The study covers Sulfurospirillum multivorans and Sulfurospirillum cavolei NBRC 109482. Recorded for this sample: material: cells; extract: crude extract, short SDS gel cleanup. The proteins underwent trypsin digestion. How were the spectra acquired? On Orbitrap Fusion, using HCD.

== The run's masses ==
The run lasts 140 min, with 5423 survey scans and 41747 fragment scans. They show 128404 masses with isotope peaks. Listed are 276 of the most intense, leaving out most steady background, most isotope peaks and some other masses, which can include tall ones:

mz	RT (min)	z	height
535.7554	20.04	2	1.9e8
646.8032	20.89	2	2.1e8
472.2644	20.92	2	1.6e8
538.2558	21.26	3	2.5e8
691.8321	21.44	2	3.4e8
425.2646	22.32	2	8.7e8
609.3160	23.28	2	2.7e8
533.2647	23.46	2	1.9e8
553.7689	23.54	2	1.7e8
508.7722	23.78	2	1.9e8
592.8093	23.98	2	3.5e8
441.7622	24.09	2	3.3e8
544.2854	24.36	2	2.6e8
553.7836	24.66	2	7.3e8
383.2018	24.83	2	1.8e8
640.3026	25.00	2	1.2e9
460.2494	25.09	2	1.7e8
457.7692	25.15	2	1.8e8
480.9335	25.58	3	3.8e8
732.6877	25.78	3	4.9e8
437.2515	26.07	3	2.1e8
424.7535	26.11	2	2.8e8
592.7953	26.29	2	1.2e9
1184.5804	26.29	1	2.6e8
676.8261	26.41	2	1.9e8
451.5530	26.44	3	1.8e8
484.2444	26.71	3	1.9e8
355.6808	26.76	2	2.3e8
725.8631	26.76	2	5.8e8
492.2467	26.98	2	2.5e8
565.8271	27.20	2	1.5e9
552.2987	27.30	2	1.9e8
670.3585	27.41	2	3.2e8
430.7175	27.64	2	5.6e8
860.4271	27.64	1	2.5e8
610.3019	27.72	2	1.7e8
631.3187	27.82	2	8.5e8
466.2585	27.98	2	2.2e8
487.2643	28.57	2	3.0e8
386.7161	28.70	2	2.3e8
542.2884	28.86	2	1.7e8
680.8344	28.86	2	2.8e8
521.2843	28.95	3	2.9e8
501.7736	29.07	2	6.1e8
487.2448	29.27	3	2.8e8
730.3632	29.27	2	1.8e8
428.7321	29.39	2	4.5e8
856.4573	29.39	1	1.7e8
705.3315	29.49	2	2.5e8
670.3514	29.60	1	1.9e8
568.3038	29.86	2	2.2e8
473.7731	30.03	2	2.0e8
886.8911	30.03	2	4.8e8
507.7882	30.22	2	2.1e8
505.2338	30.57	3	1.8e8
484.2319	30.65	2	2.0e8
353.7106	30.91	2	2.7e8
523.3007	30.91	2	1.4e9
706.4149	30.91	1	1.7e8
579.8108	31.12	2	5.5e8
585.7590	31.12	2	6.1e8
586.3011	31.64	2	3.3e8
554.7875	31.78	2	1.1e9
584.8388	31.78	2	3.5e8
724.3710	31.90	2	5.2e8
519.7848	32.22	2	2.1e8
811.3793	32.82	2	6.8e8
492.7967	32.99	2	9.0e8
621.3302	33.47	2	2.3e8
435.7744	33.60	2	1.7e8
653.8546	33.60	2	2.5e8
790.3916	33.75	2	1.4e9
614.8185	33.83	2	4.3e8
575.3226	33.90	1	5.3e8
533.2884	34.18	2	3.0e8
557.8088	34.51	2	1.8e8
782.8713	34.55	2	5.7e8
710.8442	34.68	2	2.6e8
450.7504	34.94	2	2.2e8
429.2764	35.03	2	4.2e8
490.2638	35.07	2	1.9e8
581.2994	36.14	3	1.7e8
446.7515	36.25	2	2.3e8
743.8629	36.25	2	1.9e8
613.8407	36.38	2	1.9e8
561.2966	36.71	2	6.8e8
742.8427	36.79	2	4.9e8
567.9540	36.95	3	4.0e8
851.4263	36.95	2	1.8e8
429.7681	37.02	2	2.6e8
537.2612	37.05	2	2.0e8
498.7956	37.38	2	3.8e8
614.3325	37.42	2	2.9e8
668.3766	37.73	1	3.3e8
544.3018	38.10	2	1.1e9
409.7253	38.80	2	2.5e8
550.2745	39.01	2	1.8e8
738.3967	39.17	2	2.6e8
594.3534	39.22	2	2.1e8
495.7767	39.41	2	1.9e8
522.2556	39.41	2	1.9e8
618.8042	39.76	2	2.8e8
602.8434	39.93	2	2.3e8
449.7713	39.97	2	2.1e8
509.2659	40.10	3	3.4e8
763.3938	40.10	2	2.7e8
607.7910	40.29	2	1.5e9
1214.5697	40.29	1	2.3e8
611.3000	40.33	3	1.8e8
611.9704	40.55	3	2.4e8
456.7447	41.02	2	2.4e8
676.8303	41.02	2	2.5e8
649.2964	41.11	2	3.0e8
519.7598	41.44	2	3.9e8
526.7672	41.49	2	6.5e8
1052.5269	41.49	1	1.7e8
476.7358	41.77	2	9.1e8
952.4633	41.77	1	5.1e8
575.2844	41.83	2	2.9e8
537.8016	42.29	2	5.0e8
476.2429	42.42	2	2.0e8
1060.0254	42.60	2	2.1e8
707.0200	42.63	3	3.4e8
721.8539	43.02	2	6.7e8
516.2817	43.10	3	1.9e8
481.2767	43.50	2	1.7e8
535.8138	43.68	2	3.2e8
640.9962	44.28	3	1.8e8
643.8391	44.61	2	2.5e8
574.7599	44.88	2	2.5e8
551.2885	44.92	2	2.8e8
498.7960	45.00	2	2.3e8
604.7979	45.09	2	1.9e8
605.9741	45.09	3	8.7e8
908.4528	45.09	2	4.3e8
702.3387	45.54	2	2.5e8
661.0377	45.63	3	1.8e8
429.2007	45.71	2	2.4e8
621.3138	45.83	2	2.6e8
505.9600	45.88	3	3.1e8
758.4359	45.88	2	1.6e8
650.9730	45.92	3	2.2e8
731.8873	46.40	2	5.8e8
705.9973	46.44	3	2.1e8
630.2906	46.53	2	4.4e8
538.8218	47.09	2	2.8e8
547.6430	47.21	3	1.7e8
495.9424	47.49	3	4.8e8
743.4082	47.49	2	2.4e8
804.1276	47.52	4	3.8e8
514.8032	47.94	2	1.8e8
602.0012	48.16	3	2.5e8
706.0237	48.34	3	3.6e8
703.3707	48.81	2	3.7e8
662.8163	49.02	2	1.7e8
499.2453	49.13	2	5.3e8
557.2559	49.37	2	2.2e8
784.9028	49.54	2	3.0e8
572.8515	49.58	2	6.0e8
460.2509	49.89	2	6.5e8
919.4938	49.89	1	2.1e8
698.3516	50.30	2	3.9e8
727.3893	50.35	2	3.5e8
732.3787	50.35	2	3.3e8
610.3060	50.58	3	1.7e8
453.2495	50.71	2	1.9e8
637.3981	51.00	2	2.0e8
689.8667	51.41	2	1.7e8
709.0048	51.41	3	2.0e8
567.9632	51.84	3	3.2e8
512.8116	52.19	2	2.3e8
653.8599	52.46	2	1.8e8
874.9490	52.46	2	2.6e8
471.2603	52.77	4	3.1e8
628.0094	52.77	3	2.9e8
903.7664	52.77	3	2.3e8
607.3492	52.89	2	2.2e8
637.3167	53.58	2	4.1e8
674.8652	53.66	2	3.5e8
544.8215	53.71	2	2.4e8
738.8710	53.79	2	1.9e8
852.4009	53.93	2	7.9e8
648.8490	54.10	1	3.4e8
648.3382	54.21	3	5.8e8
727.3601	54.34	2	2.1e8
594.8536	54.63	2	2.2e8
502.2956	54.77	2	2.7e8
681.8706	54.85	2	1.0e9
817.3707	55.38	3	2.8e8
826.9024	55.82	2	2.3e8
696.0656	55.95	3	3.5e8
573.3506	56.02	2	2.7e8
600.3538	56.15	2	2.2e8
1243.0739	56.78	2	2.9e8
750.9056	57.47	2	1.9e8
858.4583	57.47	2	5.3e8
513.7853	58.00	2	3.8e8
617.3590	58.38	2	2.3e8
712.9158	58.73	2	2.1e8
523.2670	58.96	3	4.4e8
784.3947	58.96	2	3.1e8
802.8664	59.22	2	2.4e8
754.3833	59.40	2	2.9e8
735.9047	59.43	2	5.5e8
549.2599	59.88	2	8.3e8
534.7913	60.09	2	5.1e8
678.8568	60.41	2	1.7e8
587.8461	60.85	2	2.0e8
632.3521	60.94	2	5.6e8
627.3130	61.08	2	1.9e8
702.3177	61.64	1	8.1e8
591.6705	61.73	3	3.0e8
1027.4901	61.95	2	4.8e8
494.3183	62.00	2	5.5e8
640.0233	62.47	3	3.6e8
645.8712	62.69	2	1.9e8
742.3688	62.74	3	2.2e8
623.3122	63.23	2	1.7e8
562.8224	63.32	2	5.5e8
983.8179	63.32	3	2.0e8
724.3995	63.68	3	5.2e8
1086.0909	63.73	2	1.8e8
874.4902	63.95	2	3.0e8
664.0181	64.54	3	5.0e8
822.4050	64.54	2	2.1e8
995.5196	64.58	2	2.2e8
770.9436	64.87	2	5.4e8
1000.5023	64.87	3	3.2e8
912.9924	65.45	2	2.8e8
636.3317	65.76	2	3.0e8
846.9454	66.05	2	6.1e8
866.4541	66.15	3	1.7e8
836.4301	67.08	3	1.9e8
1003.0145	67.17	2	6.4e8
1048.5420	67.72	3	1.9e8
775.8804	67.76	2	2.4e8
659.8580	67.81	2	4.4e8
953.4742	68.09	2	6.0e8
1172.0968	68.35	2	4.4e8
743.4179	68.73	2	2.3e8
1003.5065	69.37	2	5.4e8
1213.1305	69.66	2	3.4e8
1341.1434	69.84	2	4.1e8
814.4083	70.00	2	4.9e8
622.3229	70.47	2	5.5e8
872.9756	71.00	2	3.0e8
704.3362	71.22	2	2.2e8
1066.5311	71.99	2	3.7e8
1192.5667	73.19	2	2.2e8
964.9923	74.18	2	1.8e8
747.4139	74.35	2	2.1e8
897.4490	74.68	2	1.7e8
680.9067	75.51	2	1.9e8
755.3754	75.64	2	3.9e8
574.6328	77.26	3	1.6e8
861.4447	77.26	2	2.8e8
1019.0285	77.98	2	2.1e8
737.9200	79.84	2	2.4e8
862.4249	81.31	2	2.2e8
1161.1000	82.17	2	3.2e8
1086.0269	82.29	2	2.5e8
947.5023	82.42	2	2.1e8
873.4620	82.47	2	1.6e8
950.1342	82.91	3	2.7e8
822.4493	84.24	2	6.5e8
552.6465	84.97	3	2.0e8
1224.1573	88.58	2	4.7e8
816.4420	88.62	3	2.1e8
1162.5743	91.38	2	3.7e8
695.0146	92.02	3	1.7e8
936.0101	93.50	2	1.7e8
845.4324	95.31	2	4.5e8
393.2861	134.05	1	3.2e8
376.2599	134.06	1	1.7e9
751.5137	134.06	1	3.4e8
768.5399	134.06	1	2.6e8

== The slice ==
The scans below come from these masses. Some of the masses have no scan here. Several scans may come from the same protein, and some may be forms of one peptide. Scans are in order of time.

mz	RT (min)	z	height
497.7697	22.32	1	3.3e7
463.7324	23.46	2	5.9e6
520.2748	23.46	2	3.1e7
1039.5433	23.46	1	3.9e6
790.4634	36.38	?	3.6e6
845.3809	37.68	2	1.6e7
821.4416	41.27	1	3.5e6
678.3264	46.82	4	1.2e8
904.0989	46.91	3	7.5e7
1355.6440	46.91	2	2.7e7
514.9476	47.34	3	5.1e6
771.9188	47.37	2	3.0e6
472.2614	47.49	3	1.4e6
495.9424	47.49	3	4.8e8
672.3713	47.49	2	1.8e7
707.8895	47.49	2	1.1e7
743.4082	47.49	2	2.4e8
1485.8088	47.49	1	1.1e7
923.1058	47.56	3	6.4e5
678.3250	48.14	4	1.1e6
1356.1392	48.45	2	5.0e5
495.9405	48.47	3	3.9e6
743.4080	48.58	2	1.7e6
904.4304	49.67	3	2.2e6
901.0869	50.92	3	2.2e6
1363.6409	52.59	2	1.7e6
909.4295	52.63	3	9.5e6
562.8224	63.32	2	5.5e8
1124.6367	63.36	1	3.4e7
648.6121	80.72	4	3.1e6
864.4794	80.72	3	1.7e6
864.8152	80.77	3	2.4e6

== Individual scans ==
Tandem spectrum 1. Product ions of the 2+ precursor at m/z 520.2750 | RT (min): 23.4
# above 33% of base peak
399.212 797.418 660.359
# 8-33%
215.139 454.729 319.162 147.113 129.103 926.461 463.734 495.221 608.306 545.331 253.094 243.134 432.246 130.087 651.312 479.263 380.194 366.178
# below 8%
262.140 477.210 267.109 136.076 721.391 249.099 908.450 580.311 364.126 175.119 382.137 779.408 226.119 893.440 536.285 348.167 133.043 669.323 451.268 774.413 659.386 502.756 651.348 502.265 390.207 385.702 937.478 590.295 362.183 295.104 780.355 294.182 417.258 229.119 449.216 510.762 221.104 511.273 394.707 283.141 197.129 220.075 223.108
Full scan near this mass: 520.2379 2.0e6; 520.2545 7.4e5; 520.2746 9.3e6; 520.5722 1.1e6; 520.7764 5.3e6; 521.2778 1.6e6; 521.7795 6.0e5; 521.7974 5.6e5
Assignments:
y1-H2O 129.103
y1-NH3 130.087
y1 147.113
a2 215.139
int(DL) 229.119
b2 243.134
int(EH-H2O) 249.099
int(HD) 253.094
y2 262.140
int(EH) 267.109
y3 319.162
b3-H2O 362.183
int(EHD-H2O) 364.126
int(HDL) 366.178
b3 380.194
int(EHD) 382.137
y7-H2O^2+ 390.207
y7^2+ 399.212
y4 432.246
y8-H2O^2+ 454.729
y8^2+ 463.734
b4-H2O 477.210
int(HDLI) 479.263
b4 495.221
precursor-H2O^2+ 511.273
y5 545.331
a5 580.311
b5-H2O 590.295
b5 608.306
y6 660.359
b6 721.391
y7-H2O 779.408
y7 797.418
b8 893.440
y8-H2O 908.450
y8 926.461
Leading candidate: IEHDLIGDK - 0.99
From: Aspartate ammonia-lyase (aspA2, A0AA86E0R0)

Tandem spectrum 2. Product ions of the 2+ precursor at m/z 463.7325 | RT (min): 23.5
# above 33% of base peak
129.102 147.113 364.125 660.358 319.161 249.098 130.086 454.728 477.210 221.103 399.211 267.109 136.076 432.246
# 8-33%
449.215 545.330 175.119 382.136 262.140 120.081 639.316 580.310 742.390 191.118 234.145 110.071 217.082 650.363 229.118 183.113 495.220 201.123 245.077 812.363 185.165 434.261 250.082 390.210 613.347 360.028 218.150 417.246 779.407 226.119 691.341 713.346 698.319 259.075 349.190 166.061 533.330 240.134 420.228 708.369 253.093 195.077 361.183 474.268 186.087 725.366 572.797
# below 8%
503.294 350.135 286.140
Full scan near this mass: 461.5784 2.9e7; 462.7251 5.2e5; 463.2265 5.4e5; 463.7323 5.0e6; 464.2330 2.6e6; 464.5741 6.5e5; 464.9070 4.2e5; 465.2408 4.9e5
Relative to scan 1, the neutral mass is about 113.08 Da lighter. The two peak together, so the shorter may have broken off the longer in the ion source. Shared peaks include scan 1's y1, y2, y3, y4, y5, y6 and y7^2+. Shifted by that mass: that scan's b3 to 267.109 (b2 here), b4 to 382.136 (b3 here), b5 to 495.220 (b4 here).
Assignments:
H immonium 110.071
y1-H2O 129.102
y1-NH3 130.086
y1 147.113
int(DL-CO) 201.123
int(DL) 229.118
b2-H2O 249.098
int(HD) 253.093
y2 262.140
b2 267.109
int(IGD) 286.140
y3 319.161
b3-H2O 364.125
b3 382.136
y7-H2O^2+ 390.210
y7^2+ 399.211
y4 432.246
precursor-H2O^2+ 454.728
b4-H2O 477.210
b4 495.220
y5 545.330
y6 660.358
y7-H2O 779.407
Leading candidate: EHDLIGDK - 0.99
From: Aspartate ammonia-lyase (aspA2, A0AA86E0R0)

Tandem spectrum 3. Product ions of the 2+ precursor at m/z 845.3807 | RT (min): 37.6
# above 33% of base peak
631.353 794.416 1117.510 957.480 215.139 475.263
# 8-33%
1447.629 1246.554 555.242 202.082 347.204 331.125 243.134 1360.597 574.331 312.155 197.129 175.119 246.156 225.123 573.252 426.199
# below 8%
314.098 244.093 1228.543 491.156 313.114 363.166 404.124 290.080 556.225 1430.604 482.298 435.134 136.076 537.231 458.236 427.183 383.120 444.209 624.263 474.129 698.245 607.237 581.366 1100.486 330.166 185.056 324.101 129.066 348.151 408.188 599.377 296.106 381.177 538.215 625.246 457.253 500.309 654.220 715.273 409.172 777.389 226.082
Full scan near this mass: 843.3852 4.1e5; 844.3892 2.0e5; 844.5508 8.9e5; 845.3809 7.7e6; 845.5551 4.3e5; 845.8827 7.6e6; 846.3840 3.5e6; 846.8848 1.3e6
Assignments:
Y immonium 136.076
y1 175.119
int(SN) 202.082
a2 215.139
b2-H2O 225.123
int(NE-H2O) 226.082
b2 243.134
int(NE) 244.093
y2 246.156
int(EC[Carbamidomethyl]) 290.080
int(C[Carbamidomethyl]Y-CO) 296.106
b3-H2O 312.155
int(SNE-H2O) 313.114
int(C[Carbamidomethyl]Y) 324.101
b3 330.166
int(SNE) 331.125
y3 347.204
int(NEC[Carbamidomethyl]) 404.124
b4-H2O 426.199
b4-NH3 427.183
b4 444.209
y4-H2O 457.253
y4-NH3 458.236
y4 475.263
int(SNEC[Carbamidomethyl]) 491.156
b5-H2O 555.242
b5-NH3 556.225
b5 573.252
y5 574.331
y6 631.353
b6-H2O 715.273
y7-NH3 777.389
y7 794.416
y8 957.480
y9-NH3 1100.486
y9 1117.510
y10-H2O 1228.543
y10 1246.554
y11 1360.597
y12-NH3 1430.604
y12 1447.629
Leading candidate: EISNEC[Carbamidomethyl]YYGVQTAR - 0.99
From: Aspartate ammonia-lyase (aspA2, A0AA86E0R0)

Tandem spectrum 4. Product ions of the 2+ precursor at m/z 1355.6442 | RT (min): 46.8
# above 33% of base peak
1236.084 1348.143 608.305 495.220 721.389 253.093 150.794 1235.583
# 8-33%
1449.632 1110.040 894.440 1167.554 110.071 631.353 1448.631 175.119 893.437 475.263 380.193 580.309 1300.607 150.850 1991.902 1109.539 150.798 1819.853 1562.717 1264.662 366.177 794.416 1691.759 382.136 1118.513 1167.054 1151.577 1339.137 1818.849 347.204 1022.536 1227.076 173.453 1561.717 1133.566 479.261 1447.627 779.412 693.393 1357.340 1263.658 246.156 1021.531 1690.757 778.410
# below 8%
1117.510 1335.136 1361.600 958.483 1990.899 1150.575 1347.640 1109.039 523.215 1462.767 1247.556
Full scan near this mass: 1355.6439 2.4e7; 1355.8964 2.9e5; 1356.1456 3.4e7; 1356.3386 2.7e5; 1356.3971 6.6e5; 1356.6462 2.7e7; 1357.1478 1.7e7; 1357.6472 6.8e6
Against scan 3, this peptide measures about 1020.53 Da heavier. Recurring here: scan 3's y1, y2, y3, y4, y6, y7, y9 and y12. Moved by the same mass: that scan's b2 to 1263.658 (b11 here).
Assignments:
H immonium 110.071
y1 175.119
y2 246.156
y3 347.204
int(HDL) 366.177
b3 380.193
int(EHD) 382.136
y4 475.263
int(HDLI) 479.261
b4 495.220
a5 580.309
b5 608.305
y6 631.353
a6 693.393
b6 721.389
b7 778.410
y7 794.416
b8 893.437
b8 13C 894.440
b9 1021.531
y9 1117.510
b19^2+ 1118.513
b10 1150.575
b11 1263.658
y12 1447.627
Leading candidate: IEHDLIGDKEISNEC[Carbamidomethyl]YYGVQTAR - 0.99
From: Aspartate ammonia-lyase (aspA2, A0AA86E0R0)

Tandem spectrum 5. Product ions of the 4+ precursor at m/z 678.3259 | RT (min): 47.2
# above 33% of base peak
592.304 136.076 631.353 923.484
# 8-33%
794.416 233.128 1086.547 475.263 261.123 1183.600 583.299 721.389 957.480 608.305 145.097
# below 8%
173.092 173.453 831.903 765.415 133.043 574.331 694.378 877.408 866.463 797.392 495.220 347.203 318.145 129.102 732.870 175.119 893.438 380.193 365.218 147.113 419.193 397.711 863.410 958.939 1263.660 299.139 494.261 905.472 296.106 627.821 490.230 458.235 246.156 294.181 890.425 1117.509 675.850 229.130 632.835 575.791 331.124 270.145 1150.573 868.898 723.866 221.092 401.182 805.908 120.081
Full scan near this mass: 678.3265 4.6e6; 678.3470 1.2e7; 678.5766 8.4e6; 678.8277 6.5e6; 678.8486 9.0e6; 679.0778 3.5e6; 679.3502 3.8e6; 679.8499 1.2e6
The same neutral mass as scan 4, at another charge and at about the same time. The peaks in common include scan 4's b11, y1, y2, y3, y4, y6, y7 and y9.
Assignments:
C(cam) immonium 133.043
Y immonium 136.076
int(TA-CO) 145.097
int(TA) 173.092
y1 175.119
int(YG) 221.092
y2-NH3 229.130
y2 246.156
int(SNE) 331.124
y3 347.203
b3 380.193
y7^2+ 397.711
y4-NH3 458.235
y4 475.263
b4 495.220
y5 574.331
b10^2+ 575.791
b5 608.305
y6 631.353
b12^2+ 675.850
b6 721.389
b13-H2O^2+ 723.866
b13^2+ 732.870
y7 794.416
b14^2+ 797.392
b15-NH3^2+ 868.898
b15^2+ 877.408
b8 893.438
y8 957.480
b16^2+ 958.939
y9 1117.509
b10 1150.573
b11 1263.660
Leading candidate: IEHDLIGDKEISNEC[Carbamidomethyl]YYGVQTAR - 0.99
From: Aspartate ammonia-lyase (aspA2, A0AA86E0R0)

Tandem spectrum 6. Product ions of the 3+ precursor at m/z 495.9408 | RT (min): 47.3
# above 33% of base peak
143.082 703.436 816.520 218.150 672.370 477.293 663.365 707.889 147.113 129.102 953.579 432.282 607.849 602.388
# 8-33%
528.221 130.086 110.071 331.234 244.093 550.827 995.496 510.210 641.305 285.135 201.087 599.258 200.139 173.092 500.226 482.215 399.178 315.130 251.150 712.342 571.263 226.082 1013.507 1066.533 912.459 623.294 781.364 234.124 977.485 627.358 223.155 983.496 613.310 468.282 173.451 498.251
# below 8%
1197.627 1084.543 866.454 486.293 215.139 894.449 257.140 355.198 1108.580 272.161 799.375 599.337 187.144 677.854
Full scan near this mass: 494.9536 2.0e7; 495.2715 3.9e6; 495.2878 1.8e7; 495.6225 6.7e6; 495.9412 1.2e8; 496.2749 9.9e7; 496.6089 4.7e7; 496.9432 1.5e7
Assignments:
H immonium 110.071
y1-H2O 129.102
y1-NH3 130.086
b2 143.082
y1 147.113
int(AE-CO) 173.092
int(IT-CO) 187.144
y2-H2O 200.139
int(AE) 201.087
int(IT) 215.139
y2 218.150
int(HI-CO) 223.155
int(EN-H2O) 226.082
int(EN) 244.093
int(HI) 251.150
int(FH-CO) 257.140
int(ITG) 272.161
int(FH) 285.135
int(AEN) 315.130
y3 331.234
int(NFH) 399.178
y4 432.282
y9^2+ 477.293
int(ENFH) 528.221
y10^2+ 550.827
y11-NH3^2+ 599.337
y6 602.388
y11^2+ 607.849
y12-H2O^2+ 663.365
y12^2+ 672.370
y7 703.436
y13^2+ 707.889
y8 816.520
y9 953.579
Leading candidate: AAENFHITGITLAK - 0.99
From: Aspartate ammonia-lyase (aspA2, A0AA86E0R0)

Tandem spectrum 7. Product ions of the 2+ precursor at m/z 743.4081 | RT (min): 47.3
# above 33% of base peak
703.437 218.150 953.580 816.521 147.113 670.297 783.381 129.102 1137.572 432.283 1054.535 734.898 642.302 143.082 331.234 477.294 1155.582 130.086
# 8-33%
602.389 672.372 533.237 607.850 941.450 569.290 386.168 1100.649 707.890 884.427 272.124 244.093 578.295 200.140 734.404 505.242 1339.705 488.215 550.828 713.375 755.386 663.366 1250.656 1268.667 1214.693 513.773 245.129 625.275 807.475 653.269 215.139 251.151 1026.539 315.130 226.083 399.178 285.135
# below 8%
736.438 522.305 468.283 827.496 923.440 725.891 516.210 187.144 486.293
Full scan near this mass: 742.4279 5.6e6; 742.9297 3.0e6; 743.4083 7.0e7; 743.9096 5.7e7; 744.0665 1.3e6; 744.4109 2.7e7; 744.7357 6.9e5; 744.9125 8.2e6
Same neutral mass as scan 6, in a different charge state and at about the same time. Recurring here: that scan's y7, y8, y9, y9^2+, y10^2+, y11^2+, y12^2+ and y13^2+.
Assignments:
y1-H2O 129.102
y1-NH3 130.086
b2 143.082
y1 147.113
int(IT-CO) 187.144
y2-H2O 200.140
int(IT) 215.139
y2 218.150
int(EN-H2O) 226.083
int(EN) 244.093
int(HI) 251.151
b3 272.124
int(FH) 285.135
int(AEN) 315.130
y3 331.234
b4 386.168
int(NFH) 399.178
y4 432.283
y9^2+ 477.294
a5 505.242
b5-NH3 516.210
b5 533.237
y10^2+ 550.828
b11-H2O^2+ 569.290
b11^2+ 578.295
y6 602.389
y11^2+ 607.850
a6 642.302
b6-NH3 653.269
y12-H2O^2+ 663.366
b6 670.297
y12^2+ 672.372
y7 703.437
y13^2+ 707.890
precursor-H2O^2+ 734.404
precursor-NH3^2+ 734.898
a7 755.386
b7 783.381
y8 816.521
b8 884.427
b9-H2O 923.440
b9 941.450
y9 953.580
a10 1026.539
b10 1054.535
y10 1100.649
b11-H2O 1137.572
b11 1155.582
y11 1214.693
b12-H2O 1250.656
b12 1268.667
b13 1339.705
Leading candidate: AAENFHITGITLAK - 0.99
From: Aspartate ammonia-lyase (aspA2, A0AA86E0R0)

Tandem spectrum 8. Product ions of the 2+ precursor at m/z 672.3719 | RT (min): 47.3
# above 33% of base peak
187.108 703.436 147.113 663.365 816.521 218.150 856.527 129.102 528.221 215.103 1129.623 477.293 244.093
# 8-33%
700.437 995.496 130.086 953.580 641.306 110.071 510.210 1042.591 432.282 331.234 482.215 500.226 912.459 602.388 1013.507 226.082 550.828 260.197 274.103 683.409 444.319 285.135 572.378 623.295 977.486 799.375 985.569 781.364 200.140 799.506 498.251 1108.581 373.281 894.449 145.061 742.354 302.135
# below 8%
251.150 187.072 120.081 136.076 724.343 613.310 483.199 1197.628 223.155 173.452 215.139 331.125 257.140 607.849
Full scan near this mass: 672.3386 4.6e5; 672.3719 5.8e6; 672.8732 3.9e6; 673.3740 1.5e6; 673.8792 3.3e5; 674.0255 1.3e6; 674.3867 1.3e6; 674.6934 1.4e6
Relative to scan 6, this peptide measures about 142.07 Da lighter. The two peak together, so the shorter may have broken off the longer in the ion source. Recurring here: that scan's y4, y6, y7, y8, y9, y9^2+, y10^2+ and y11^2+.
Assignments:
H immonium 110.071
F immonium 120.081
y1-H2O 129.102
y1-NH3 130.086
y1 147.113
y2-H2O 200.140
int(IT) 215.139
y2 218.150
int(HI-CO) 223.155
b2-H2O 226.082
b2 244.093
int(HI) 251.150
int(FH-CO) 257.140
int(FH) 285.135
y3 331.234
y4 432.282
y9^2+ 477.293
b9-H2O^2+ 498.251
a4 500.226
b4-H2O 510.210
b4 528.221
y10^2+ 550.828
y6 602.388
y11^2+ 607.849
a5 613.310
b5-H2O 623.295
b5 641.306
precursor-H2O^2+ 663.365
y7 703.436
b6-H2O 724.343
b6 742.354
b7-H2O 781.364
b7 799.375
y8 816.521
b8-H2O 894.449
b8 912.459
y9 953.580
b9-H2O 995.496
b9 1013.507
b10-H2O 1108.581
b11 1197.628
Leading candidate: ENFHITGITLAK - 0.99
From: Aspartate ammonia-lyase (aspA2, A0AA86E0R0)

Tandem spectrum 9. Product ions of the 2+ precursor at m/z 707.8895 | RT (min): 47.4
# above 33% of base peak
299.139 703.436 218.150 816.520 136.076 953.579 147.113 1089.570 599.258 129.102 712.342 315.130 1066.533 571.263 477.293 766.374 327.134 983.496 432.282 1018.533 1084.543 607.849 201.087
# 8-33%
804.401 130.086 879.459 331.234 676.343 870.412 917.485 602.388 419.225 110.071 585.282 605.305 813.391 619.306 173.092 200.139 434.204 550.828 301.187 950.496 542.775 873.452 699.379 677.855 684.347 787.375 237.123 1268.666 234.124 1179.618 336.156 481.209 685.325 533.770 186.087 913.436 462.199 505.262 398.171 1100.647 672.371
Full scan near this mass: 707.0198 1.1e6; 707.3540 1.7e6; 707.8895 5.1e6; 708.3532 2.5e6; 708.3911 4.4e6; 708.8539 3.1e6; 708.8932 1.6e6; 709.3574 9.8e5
Relative to scan 8, this peptide measures about 71.04 Da heavier. The two peak together, so the shorter may have broken off the longer in the ion source. Shared peaks include scan 8's y4, y6, y7, y8, y9, y9^2+, y10^2+ and y11^2+. Shifted by that mass: scan 8's b2 to 315.130 (b3 here), b4 to 599.258 (b5 here), b5 to 712.342 (b6 here), b6 to 813.391 (b7 here), b7 to 870.412 (b8 here).
Assignments:
H immonium 110.071
y1-H2O 129.102
y1-NH3 130.086
y1 147.113
a2 173.092
y2-H2O 200.139
b2 201.087
y2 218.150
b3 315.130
y3 331.234
y4 432.282
a4 434.204
b4 462.199
y9^2+ 477.293
b10-H2O^2+ 533.770
b10^2+ 542.775
y10^2+ 550.828
a5 571.263
b5 599.258
y6 602.388
y11^2+ 607.849
y12^2+ 672.371
a6 684.347
precursor-NH3^2+ 699.379
y7 703.436
b6 712.342
b7 813.391
y8 816.520
b8 870.412
y9 953.579
b9 983.496
b10-H2O 1066.533
b10 1084.543
y10 1100.647
b11-H2O 1179.618
b12 1268.666
Leading candidate: AENFHITGITLAK - 0.99
From: Aspartate ammonia-lyase (aspA2, A0AA86E0R0)

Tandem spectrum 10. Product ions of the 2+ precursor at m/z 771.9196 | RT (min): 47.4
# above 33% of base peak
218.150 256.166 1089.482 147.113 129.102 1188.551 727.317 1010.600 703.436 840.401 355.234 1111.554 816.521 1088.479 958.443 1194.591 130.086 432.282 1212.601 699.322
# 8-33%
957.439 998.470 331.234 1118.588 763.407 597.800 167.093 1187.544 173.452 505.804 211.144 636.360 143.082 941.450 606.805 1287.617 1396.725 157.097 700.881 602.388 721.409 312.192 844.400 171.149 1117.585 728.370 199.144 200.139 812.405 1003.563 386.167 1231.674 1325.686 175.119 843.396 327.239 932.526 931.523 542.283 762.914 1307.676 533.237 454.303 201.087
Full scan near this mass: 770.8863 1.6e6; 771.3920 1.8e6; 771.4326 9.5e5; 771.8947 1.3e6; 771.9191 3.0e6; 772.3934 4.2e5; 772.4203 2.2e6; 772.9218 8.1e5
Relative to scan 7, the neutral mass is about 57.02 Da heavier. The peaks in common include that scan's b5, y1, y2, y3, y4, y6, y7 and y8. Moved by the same mass: that scan's b6 to 727.317, b7 to 840.401, b8 to 941.450, b9 to 998.470, b10 to 1111.554.
Assignments:
y1-H2O 129.102
y1-NH3 130.086
b2 143.082
y1 147.113
y2-H2O 200.139
int(AE) 201.087
y2 218.150
y3 331.234
b4 386.167
y4 432.282
y9^2+ 505.804
b5 533.237
b11-H2O^2+ 597.800
y6 602.388
b11^2+ 606.805
y11^2+ 636.360
a6 699.322
y12^2+ 700.881
y7 703.436
b6 727.317
precursor-H2O^2+ 762.914
precursor-NH3^2+ 763.407
a7 812.405
y8 816.521
b7 840.401
b8 941.450
b9 998.470
y9 1010.600
b10 1111.554
b11-H2O 1194.591
b11 1212.601
b12-H2O 1307.676
b12 1325.686
b13 1396.725
Leading candidate: AAENFH[Carbamidomethyl]ITGITLAK - 0.90
From: Aspartate ammonia-lyase (aspA2, A0AA86E0R0)

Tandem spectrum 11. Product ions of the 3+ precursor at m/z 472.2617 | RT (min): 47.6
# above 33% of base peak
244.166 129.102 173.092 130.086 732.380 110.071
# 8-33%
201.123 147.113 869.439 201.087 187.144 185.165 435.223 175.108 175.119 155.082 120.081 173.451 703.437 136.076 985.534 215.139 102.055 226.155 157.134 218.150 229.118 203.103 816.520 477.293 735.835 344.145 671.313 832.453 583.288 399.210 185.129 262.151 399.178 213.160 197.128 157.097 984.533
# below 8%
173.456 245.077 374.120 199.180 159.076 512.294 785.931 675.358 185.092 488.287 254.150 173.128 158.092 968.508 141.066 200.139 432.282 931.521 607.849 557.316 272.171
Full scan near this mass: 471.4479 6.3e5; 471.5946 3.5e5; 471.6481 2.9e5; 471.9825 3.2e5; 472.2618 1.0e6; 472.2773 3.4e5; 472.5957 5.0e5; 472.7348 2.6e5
Same neutral mass as scan 9, at another charge and at about the same time. Shared peaks include scan 9's b2, y1, y2, y4, y7, y8, y9^2+ and y11^2+.
Assignments:
E immonium 102.055
H immonium 110.071
F immonium 120.081
y1-H2O 129.102
y1-NH3 130.086
y1 147.113
a2 173.092
y2-H2O 200.139
b2 201.087
y2-NH3 201.123
y2 218.150
int(NFH) 399.178
y4 432.282
y9^2+ 477.293
y11^2+ 607.849
y7 703.437
y8 816.520
Leading candidate: AENFHITGITLAK - 0.99
From: Aspartate ammonia-lyase (aspA2, A0AA86E0R0)

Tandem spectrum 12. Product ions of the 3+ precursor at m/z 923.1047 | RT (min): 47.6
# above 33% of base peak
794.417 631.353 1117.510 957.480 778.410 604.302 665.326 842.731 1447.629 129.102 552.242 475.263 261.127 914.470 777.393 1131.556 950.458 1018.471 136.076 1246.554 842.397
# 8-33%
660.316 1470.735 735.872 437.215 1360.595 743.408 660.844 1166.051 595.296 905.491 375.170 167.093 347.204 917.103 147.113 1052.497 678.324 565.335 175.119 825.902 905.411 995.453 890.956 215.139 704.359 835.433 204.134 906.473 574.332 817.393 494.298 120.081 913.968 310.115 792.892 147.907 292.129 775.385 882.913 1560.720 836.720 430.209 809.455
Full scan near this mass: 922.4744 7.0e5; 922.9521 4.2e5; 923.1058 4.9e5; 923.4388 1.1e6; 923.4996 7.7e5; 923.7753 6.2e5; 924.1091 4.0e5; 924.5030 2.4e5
Compared with scan 5, this peptide measures about 57.02 Da heavier. Shared peaks include scan 5's y1, y3, y4, y5, y6, y7, y8 and y9. Moved by the same mass: scan 5's b3 to 437.215, b4 to 552.242, b5 to 665.326, b6 to 778.410, b8 to 950.458.
Assignments:
Y immonium 136.076
y1 175.119
a2 215.139
int(H[Carbamidomethyl]D) 310.115
y3 347.204
b3 437.215
y4 475.263
b4 552.242
y5 574.332
b10-H2O^2+ 595.296
b10^2+ 604.302
y6 631.353
b11^2+ 660.844
b5 665.326
b12^2+ 704.359
y7-NH3 777.393
b6 778.410
y7 794.417
b14-NH3^2+ 817.393
b14^2+ 825.902
b7 835.433
y21^3+ 842.397
y21^3+ 13C 842.731
precursor-H2O^3+ 917.103
b8 950.458
y8 957.480
y17^2+ 995.453
y9 1117.510
y20^2+ 1166.051
y10 1246.554
y11 1360.595
y12 1447.629
y13 1560.720
Leading candidate: IEH[Carbamidomethyl]DLIGDKEISNEC[Carbamidomethyl]YYGVQTAR - 0.70
From: Aspartate ammonia-lyase (aspA2, A0AA86E0R0), if the peptide is right

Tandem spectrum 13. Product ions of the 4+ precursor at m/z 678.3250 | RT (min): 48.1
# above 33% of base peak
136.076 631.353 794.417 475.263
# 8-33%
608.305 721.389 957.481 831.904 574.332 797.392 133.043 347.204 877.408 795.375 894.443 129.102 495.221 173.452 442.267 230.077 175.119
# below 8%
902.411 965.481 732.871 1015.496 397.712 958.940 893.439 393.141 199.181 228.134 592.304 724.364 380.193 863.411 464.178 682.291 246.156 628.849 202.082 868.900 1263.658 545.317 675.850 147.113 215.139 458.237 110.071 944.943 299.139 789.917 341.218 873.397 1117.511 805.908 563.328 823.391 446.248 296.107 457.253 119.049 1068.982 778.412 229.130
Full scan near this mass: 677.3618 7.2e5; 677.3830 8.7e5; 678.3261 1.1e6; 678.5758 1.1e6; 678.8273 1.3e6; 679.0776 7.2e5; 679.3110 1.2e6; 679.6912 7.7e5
The same neutral mass as scan 4, at another charge. The peaks in common include scan 4's b11, y1, y2, y3, y4, y6, y7 and y9.
Assignments:
H immonium 110.071
C(cam) immonium 133.043
Y immonium 136.076
y1 175.119
int(SN) 202.082
a2 215.139
int(VQ) 228.134
y2-NH3 229.130
y2 246.156
y3 347.204
b3 380.193
y7^2+ 397.712
y4-H2O 457.253
y4-NH3 458.237
y4 475.263
b4 495.221
y5 574.332
b5 608.305
y6 631.353
b12^2+ 675.850
b6 721.389
b13-NH3^2+ 724.364
b13^2+ 732.871
b7 778.412
y7 794.417
b14^2+ 797.392
y21^3+ 823.391
b15-NH3^2+ 868.900
b15^2+ 877.408
b8 893.439
y8 957.481
b16^2+ 958.940
b18^2+ 1068.982
y9 1117.511
b11 1263.658
Leading candidate: IEHDLIGDKEISNEC[Carbamidomethyl]YYGVQTAR - 0.99
From: Aspartate ammonia-lyase (aspA2, A0AA86E0R0)

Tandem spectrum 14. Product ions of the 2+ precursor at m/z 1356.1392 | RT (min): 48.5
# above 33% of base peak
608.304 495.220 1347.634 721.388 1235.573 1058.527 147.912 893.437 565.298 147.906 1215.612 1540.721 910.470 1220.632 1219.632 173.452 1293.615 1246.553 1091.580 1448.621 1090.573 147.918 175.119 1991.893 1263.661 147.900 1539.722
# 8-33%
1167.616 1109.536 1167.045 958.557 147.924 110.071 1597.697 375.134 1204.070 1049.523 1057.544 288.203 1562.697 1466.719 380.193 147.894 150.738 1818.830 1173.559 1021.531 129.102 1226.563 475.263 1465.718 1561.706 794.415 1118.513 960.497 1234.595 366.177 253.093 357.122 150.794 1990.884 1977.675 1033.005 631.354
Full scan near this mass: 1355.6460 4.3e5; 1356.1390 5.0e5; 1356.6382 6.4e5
Against scan 1, the neutral mass is about 1671.73 Da heavier. Recurring here: scan 1's b3, b4, b5, b6 and b8. Shifted by that mass: scan 1's y1 to 1818.830 (y15 here), y3 to 1990.884 (y17 here).
Assignments:
H immonium 110.071
y1 175.119
int(HDL) 366.177
b3 380.193
y4 475.263
b4 495.220
b5 608.304
y6 631.354
b6 721.388
y7 794.415
b8 893.437
b9 1021.531
y21-NH3^2+ 1226.563
y10 1246.553
b11 1263.661
precursor-NH3^2+ 1347.634
y12 1448.621
b13 1465.718
b13 13C 1466.719
y13 1561.706
y13 13C 1562.697
y15 1818.830
y17 1990.884
Leading candidate: IEHDLIGDKEISDEC[Carbamidomethyl]YYGVQTAR - 0.99
From: Aspartate ammonia-lyase (aspA2, A0AA86E0R0) (or a close relative)

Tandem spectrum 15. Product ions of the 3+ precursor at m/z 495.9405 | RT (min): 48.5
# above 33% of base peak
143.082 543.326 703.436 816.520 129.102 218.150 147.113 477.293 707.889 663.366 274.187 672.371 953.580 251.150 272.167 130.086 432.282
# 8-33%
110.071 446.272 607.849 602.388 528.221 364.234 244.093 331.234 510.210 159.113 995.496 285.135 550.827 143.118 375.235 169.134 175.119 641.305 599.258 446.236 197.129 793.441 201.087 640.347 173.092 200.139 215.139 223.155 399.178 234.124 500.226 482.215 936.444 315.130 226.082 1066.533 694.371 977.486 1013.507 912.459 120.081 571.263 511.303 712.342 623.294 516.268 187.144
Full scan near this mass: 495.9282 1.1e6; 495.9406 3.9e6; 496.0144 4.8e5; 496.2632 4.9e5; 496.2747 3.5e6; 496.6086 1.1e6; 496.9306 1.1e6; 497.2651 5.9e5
The same precursor as scan 6. The peaks in common include scan 6's y7, y8, y9, y9^2+, y10^2+, y11^2+, y12^2+ and y13^2+.
Assignments:
H immonium 110.071
F immonium 120.081
y1-H2O 129.102
y1-NH3 130.086
b2 143.082
y1 147.113
int(AE-CO) 173.092
int(IT-CO) 187.144
int(IT-H2O) 197.129
y2-H2O 200.139
int(AE) 201.087
int(IT) 215.139
y2 218.150
int(EN-H2O) 226.082
int(EN) 244.093
int(FH) 285.135
int(AEN) 315.130
y3 331.234
int(NFH) 399.178
y4 432.282
y9^2+ 477.293
int(ENFH) 528.221
y10^2+ 550.827
y6 602.388
y11^2+ 607.849
y12-H2O^2+ 663.366
y12^2+ 672.371
y7 703.436
y13^2+ 707.889
y8 816.520
y9 953.580
Leading candidate: AAENFHITGITLAK - 0.99
From: Aspartate ammonia-lyase (aspA2, A0AA86E0R0)
Likely interfering peptide: LHLFESTDPASIR (3+), giving y1 175.119, b2 251.150, b3 364.234, y3 375.235, y4 446.272, b4 511.303, y5 543.326, b5 640.347

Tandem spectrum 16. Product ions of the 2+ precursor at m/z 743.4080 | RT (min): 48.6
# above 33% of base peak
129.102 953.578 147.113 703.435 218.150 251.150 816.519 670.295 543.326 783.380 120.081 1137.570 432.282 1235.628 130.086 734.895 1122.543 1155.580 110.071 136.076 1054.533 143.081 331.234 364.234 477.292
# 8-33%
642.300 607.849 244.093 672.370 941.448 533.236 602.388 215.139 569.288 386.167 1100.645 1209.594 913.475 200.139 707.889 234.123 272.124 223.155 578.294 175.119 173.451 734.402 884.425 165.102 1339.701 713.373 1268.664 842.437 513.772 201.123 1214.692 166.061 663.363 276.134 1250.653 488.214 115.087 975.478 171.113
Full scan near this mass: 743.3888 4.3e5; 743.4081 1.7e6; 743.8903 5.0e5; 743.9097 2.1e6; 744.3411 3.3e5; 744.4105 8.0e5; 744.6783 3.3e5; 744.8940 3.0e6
Same precursor as scan 7. The peaks in common include scan 7's y8, y9, y9^2+, y10, y11, y11^2+, y12^2+ and y13^2+.
Assignments:
H immonium 110.071
a2 115.087
F immonium 120.081
y1-H2O 129.102
y1-NH3 130.086
b2 143.081
y1 147.113
int(GI) 171.113
y2-H2O 200.139
y2-NH3 201.123
int(IT) 215.139
y2 218.150
int(EN) 244.093
b3 272.124
y3 331.234
b4 386.167
y4 432.282
y9^2+ 477.292
b5 533.236
b11-H2O^2+ 569.288
b11^2+ 578.294
y6 602.388
y11^2+ 607.849
a6 642.300
y12-H2O^2+ 663.363
b6 670.295
y12^2+ 672.370
y7 703.435
y13^2+ 707.889
precursor-H2O^2+ 734.402
precursor-NH3^2+ 734.895
b7 783.380
y8 816.519
b8 884.425
b9 941.448
y9 953.578
b10 1054.533
y10 1100.645
b11-H2O 1137.570
b11 1155.580
y11 1214.692
b12-H2O 1250.653
b12 1268.664
b13 1339.701
Leading candidate: AAENFHITGITLAK - 0.99
From: Aspartate ammonia-lyase (aspA2, A0AA86E0R0)
Likely interfering peptide: LHLFESTDPASIR (2+), giving y1 175.119, b2 251.150, b3 364.234, y5 543.326, y9 975.478, y10 1122.543, y11 1235.628

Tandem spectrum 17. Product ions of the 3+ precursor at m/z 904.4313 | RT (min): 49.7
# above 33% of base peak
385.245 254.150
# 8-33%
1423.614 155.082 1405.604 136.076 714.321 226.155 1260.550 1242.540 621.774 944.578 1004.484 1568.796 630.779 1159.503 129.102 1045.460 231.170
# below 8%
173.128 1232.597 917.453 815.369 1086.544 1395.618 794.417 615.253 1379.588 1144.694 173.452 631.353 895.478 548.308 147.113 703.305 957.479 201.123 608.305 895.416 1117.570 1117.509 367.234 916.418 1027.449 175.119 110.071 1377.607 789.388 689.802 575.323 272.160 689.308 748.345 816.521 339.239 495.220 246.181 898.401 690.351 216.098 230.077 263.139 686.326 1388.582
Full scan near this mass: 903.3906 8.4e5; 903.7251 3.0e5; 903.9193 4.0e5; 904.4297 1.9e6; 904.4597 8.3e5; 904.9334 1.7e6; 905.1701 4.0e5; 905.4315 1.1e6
Assignments:
H immonium 110.071
Y immonium 136.076
y1 175.119
b4 495.220
b5 608.305
y6 631.353
y7 794.417
y8 957.479
y9 1117.509
Leading candidate: IEHDLIGDKEISNEC[Carbamidomethyl]YYGVQTAR with an M+1 precursor - 0.60; alternatively IEHDLIGDKEISDEC[Carbamidomethyl]YYGVQTAR - 0.30
Another sequence also explains some of the peaks.
From: Aspartate ammonia-lyase (aspA2, A0AA86E0R0), if the peptide is right

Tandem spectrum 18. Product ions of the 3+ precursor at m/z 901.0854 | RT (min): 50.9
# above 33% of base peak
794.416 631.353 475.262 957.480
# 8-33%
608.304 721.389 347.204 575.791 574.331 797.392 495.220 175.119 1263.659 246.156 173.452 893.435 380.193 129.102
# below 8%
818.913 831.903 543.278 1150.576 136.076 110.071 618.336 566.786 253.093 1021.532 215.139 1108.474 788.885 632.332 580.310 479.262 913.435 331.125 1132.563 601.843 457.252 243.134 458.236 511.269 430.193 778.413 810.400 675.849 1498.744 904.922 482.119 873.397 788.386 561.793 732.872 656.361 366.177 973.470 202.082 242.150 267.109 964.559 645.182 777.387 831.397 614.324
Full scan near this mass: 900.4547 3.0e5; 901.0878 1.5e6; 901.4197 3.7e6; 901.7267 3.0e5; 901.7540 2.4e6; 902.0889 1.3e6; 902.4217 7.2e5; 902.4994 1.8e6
Compared with scan 13, this peptide measures about 9.04 Da lighter. The peaks in common include that scan's y1, y2, y3, y4, y5, y6, y7 and y8. Moved by the same mass: that scan's y9 to 1108.474.
Assignments:
H immonium 110.071
Y immonium 136.076
y1 175.119
int(SN) 202.082
a2 215.139
b2 243.134
y2 246.156
int(HD) 253.093
int(EH) 267.109
int(SNE) 331.125
y3 347.204
int(HDL) 366.177
b3 380.193
int(GDKE) 430.193
y4-H2O 457.252
y4-NH3 458.236
y4 475.262
int(HDLI) 479.262
int(SNEC[Trioxidation]) 482.119
b4 495.220
b9^2+ 511.269
b10-H2O^2+ 566.786
y5 574.331
b10^2+ 575.791
a5 580.310
b5 608.304
y6-NH3 614.324
y6 631.353
b11^2+ 632.332
b12^2+ 675.849
b6 721.389
b13^2+ 732.872
y7-NH3 777.387
b7 778.413
b14-H2O^2+ 788.386
b14-NH3^2+ 788.885
y7 794.416
b14^2+ 797.392
b8 893.435
y8 957.480
b9 1021.532
y9 1108.474
b10-H2O 1132.563
b10 1150.576
b11 1263.659
Leading candidate: IEHDLIGDKEISNEC[Trioxidation]YYGVQTAR - 0.90
From: Aspartate ammonia-lyase (aspA2, A0AA86E0R0)

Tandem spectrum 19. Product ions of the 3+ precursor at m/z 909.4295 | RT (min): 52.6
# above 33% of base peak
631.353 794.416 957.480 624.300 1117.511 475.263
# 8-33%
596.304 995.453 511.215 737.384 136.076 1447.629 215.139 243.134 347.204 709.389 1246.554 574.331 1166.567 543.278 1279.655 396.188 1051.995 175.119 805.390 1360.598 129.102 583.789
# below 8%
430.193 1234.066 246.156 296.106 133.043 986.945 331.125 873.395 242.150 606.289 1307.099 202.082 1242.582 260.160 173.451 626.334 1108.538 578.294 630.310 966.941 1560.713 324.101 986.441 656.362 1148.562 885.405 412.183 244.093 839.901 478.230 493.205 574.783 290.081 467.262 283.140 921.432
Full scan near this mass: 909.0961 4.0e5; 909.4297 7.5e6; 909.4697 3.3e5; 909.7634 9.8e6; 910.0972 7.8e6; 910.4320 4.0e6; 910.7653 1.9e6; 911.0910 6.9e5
Against scan 5, the neutral mass is about 15.99 Da heavier. The peaks in common include scan 5's y1, y2, y3, y4, y5, y6, y8 and y9. Shifted by that mass: that scan's b3 to 396.188, b4 to 511.215, b5 to 624.300, b6 to 737.384, b10 to 1166.567.
Assignments:
C(cam) immonium 133.043
Y immonium 136.076
y1 175.119
int(SN) 202.082
a2 215.139
b2 243.134
int(NE) 244.093
y2 246.156
int(EC[Carbamidomethyl]) 290.081
int(C[Carbamidomethyl]Y-CO) 296.106
int(C[Carbamidomethyl]Y) 324.101
int(SNE) 331.125
y3 347.204
b3 396.188
int(GDKE) 430.193
y4 475.263
b4-H2O 493.205
b4 511.215
y5 574.331
b10-H2O^2+ 574.783
b10^2+ 583.789
a5 596.304
b5-H2O 606.289
b5 624.300
y6 631.353
a6 709.389
b6 737.384
b14^2+ 805.390
b15^2+ 885.405
y8 957.480
b16^2+ 966.941
y17-H2O^2+ 986.441
y17-NH3^2+ 986.945
y17^2+ 995.453
y18^2+ 1051.995
y19^2+ 1108.538
y9 1117.511
b10-H2O 1148.562
b10 1166.567
y21-NH3^2+ 1234.066
y21^2+ 1242.582
y10 1246.554
b11 1279.655
y22^2+ 1307.099
y11 1360.598
y12 1447.629
y13 1560.713
Leading candidate: IEH[Oxidation]DLIGDKEISNEC[Carbamidomethyl]YYGVQTAR - 0.90
From: Aspartate ammonia-lyase (aspA2, A0AA86E0R0)

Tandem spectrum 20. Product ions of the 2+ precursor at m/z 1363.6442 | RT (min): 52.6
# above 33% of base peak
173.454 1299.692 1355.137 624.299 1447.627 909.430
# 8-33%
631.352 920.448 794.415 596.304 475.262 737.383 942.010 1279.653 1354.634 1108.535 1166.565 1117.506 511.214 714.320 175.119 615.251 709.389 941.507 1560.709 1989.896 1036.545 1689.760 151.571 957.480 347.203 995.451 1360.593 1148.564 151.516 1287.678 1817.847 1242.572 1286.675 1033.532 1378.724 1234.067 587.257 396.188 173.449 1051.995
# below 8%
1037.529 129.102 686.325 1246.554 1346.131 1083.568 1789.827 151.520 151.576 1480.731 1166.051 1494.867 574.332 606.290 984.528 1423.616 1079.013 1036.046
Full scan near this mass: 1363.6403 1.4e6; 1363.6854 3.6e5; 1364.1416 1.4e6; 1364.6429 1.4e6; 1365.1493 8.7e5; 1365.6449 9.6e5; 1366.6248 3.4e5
The same neutral mass as scan 19, at another charge and at about the same time. Recurring here: that scan's y10, y11, y12, y13, y17^2+, y18^2+, y19^2+ and y21^2+.
Assignments:
y1 175.119
y3 347.203
b3 396.188
y4 475.262
b4 511.214
y5 574.332
a5 596.304
b5-H2O 606.290
b5 624.299
y6 631.352
a6 709.389
b6 737.383
b8 909.430
y8 957.480
y17^2+ 995.451
b9 1037.529
y18^2+ 1051.995
y19^2+ 1108.535
y9 1117.506
b10-H2O 1148.564
y20^2+ 1166.051
b10 1166.565
y21-NH3^2+ 1234.067
y21^2+ 1242.572
y10 1246.554
b11 1279.653
precursor-H2O^2+ 1354.634
precursor-NH3^2+ 1355.137
y11 1360.593
y12 1447.627
b13 1480.731
y13 1560.709
y14 1689.760
y15 1817.847
y17 1989.896
Leading candidate: IEH[Oxidation]DLIGDKEISNEC[Carbamidomethyl]YYGVQTAR - 0.90
From: Aspartate ammonia-lyase (aspA2, A0AA86E0R0)

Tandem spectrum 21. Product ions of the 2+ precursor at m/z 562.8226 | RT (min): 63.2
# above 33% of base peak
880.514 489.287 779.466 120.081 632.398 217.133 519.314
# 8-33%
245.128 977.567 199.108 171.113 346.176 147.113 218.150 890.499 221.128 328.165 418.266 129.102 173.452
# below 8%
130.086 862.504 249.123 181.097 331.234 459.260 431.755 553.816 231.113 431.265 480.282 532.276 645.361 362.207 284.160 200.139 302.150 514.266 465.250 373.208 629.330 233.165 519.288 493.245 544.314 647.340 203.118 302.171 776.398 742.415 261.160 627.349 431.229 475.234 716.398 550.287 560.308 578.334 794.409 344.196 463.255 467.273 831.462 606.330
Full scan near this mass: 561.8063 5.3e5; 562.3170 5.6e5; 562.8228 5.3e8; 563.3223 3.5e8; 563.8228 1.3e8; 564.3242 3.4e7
Assignments:
F immonium 120.081
y1-H2O 129.102
y1-NH3 130.086
y1 147.113
int(PT-CO) 171.113
int(PT-H2O) 181.097
int(PT) 199.108
y2-H2O 200.139
a2 217.133
y2 218.150
int(TF-CO) 221.128
int(TF-H2O) 231.113
int(FI-CO) 233.165
b2 245.128
int(TF) 249.123
int(FI) 261.160
int(ITS-H2O) 284.160
int(ITS) 302.171
b3-H2O 328.165
y3 331.234
int(TFI-H2O) 344.196
b3 346.176
int(TFI) 362.207
int(TSLA) 373.208
y4 418.266
y8-H2O^2+ 431.755
int(PTFI) 459.260
int(TFIT) 463.255
a4 465.250
b4-H2O 475.234
y9-H2O^2+ 480.282
y9^2+ 489.287
b4 493.245
y5 519.314
precursor-H2O^2+ 553.816
int(PTFIT) 560.308
a5 578.334
b5 606.330
y6 632.398
int(PTFITS) 647.340
b7-H2O 776.398
y7 779.466
b7 794.409
y8-H2O 862.504
y8 880.514
y9 977.567
Leading candidate: FPTFITSLAK - 0.99
From: Aspartate ammonia-lyase (aspA2, A0AA86E0R0)

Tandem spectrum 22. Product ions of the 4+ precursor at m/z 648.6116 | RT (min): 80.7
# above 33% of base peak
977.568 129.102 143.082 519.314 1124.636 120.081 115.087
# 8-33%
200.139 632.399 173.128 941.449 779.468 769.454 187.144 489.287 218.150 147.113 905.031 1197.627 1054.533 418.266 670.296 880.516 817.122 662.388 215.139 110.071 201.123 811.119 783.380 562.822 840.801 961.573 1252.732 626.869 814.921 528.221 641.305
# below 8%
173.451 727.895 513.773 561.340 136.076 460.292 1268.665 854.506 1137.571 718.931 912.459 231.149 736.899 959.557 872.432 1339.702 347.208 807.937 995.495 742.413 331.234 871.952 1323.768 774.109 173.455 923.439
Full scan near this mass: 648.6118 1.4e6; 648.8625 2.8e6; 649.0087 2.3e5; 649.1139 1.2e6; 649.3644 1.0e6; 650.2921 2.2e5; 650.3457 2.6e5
Against scan 10, the neutral mass is about 1048.59 Da heavier. Recurring here: that scan's b2, y1, y2 and y3.
Assignments:
H immonium 110.071
a2 115.087
F immonium 120.081
y1-H2O 129.102
b2 143.082
y1 147.113
int(IT-CO) 187.144
y2-H2O 200.139
y2-NH3 201.123
int(IT) 215.139
y2 218.150
y3 331.234
int(AKF) 347.208
y4 418.266
int(LAKF) 460.292
y9^2+ 489.287
y5 519.314
int(ENFH) 528.221
y10^2+ 562.822
y11^2+ 626.869
y6 632.399
y12^2+ 662.388
b6 670.296
y13^2+ 718.931
y14^2+ 769.454
y21^3+ 774.109
y7 779.468
b7 783.380
b15^2+ 807.937
y22^3+ 817.122
y23^3+ 840.801
y16^2+ 854.506
y8 880.516
y17^2+ 905.031
b9-H2O 923.439
b9 941.449
y9-H2O 959.557
y18^2+ 961.573
y9 977.568
b10 1054.533
y10 1124.636
b11-H2O 1137.571
y11 1252.732
b12 1268.665
y12 1323.768
b13 1339.702
Leading candidate: AAENFHITGITLAKFPTFITSLAK - 0.99
From: Aspartate ammonia-lyase (aspA2, A0AA86E0R0)

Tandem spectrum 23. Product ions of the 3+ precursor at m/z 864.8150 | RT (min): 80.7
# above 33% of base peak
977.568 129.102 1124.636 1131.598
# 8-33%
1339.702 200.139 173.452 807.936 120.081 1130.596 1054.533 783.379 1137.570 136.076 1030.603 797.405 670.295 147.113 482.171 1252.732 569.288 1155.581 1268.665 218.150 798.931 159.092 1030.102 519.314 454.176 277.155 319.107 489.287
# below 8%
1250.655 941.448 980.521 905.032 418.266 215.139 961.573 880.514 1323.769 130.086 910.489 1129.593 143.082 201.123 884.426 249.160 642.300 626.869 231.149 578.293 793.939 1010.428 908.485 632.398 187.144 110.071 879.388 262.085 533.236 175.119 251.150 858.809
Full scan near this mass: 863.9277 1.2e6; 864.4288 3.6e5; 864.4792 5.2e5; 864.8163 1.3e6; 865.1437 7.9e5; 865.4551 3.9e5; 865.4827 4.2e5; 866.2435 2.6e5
Assignments:
H immonium 110.071
F immonium 120.081
y1-H2O 129.102
y1-NH3 130.086
b2 143.082
y1 147.113
int(IT-CO) 187.144
y2-H2O 200.139
y2-NH3 201.123
int(IT) 215.139
y2 218.150
int(HI) 251.150
y4 418.266
y9^2+ 489.287
y5 519.314
b5 533.236
b11-H2O^2+ 569.288
b11^2+ 578.293
y11^2+ 626.869
y6 632.398
a6 642.300
b6 670.295
b7 783.379
b15-H2O^2+ 798.931
b15^2+ 807.936
precursor-NH3^3+ 858.809
y8 880.514
b8 884.426
y17^2+ 905.032
b9 941.448
y18^2+ 961.573
y9 977.568
b18^2+ 980.521
y19^2+ 1030.102
y19^2+ 13C 1030.603
b10 1054.533
y10 1124.636
b11-H2O 1137.570
b11 1155.581
b12-H2O 1250.655
y11 1252.732
b12 1268.665
y12 1323.769
b13 1339.702
Leading candidate: AAENFHITGITLAKFPTFITSLAK with an M+1 precursor - 0.99
From: Aspartate ammonia-lyase (aspA2, A0AA86E0R0)

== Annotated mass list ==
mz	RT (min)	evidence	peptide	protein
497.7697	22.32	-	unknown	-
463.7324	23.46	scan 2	EHDLIGDK	aspA2
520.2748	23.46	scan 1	IEHDLIGDK	aspA2
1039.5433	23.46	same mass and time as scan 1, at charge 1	IEHDLIGDK	aspA2
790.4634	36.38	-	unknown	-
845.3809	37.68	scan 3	EISNEC[Carbamidomethyl]YYGVQTAR	aspA2
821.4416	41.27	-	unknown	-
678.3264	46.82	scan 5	IEHDLIGDKEISNEC[Carbamidomethyl]YYGVQTAR	aspA2
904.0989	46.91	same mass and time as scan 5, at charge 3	IEHDLIGDKEISNEC[Carbamidomethyl]YYGVQTAR	aspA2
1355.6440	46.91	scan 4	IEHDLIGDKEISNEC[Carbamidomethyl]YYGVQTAR	aspA2
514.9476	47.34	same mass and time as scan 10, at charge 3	AAENFH[Carbamidomethyl]ITGITLAK	aspA2
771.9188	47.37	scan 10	AAENFH[Carbamidomethyl]ITGITLAK	aspA2
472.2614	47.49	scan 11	AENFHITGITLAK	aspA2
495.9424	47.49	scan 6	AAENFHITGITLAK	aspA2
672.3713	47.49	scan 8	ENFHITGITLAK	aspA2
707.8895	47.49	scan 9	AENFHITGITLAK	aspA2
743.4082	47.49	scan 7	AAENFHITGITLAK	aspA2
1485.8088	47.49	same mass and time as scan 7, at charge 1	AAENFHITGITLAK	aspA2
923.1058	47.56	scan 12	IEH[Carbamidomethyl]DLIGDKEISNEC[Carbamidomethyl]YYGVQTAR (uncertain)	aspA2, if the peptide is right
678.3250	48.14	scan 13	IEHDLIGDKEISNEC[Carbamidomethyl]YYGVQTAR	aspA2
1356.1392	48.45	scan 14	IEHDLIGDKEISDEC[Carbamidomethyl]YYGVQTAR	aspA2 (or a close relative)
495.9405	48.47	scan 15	AAENFHITGITLAK	aspA2
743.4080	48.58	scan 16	AAENFHITGITLAK	aspA2
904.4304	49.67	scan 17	IEHDLIGDKEISNEC[Carbamidomethyl]YYGVQTAR with an M+1 precursor (uncertain)	aspA2, if the peptide is right
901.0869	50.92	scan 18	IEHDLIGDKEISNEC[Trioxidation]YYGVQTAR	aspA2
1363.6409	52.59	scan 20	IEH[Oxidation]DLIGDKEISNEC[Carbamidomethyl]YYGVQTAR	aspA2
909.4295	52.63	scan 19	IEH[Oxidation]DLIGDKEISNEC[Carbamidomethyl]YYGVQTAR	aspA2
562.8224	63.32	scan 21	FPTFITSLAK	aspA2
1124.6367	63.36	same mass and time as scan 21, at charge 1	FPTFITSLAK	aspA2
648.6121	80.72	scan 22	AAENFHITGITLAKFPTFITSLAK	aspA2
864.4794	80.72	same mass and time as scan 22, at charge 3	AAENFHITGITLAKFPTFITSLAK	aspA2
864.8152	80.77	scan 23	AAENFHITGITLAKFPTFITSLAK with an M+1 precursor	aspA2

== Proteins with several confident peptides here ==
- Scans 1, 2, 3, 4, 5, 6, 7, 8, 9, 10, 11, 13, 14, 15, 16, 18, 19, 20, 21, 22 and 23: 10 peptides of Aspartate ammonia-lyase (aspA2, A0AA86E0R0). These scans cover residues 5-51 of its 468 residues. 1 of the peptides could also come from a close relative. Scans 12 and 17 may belong here too.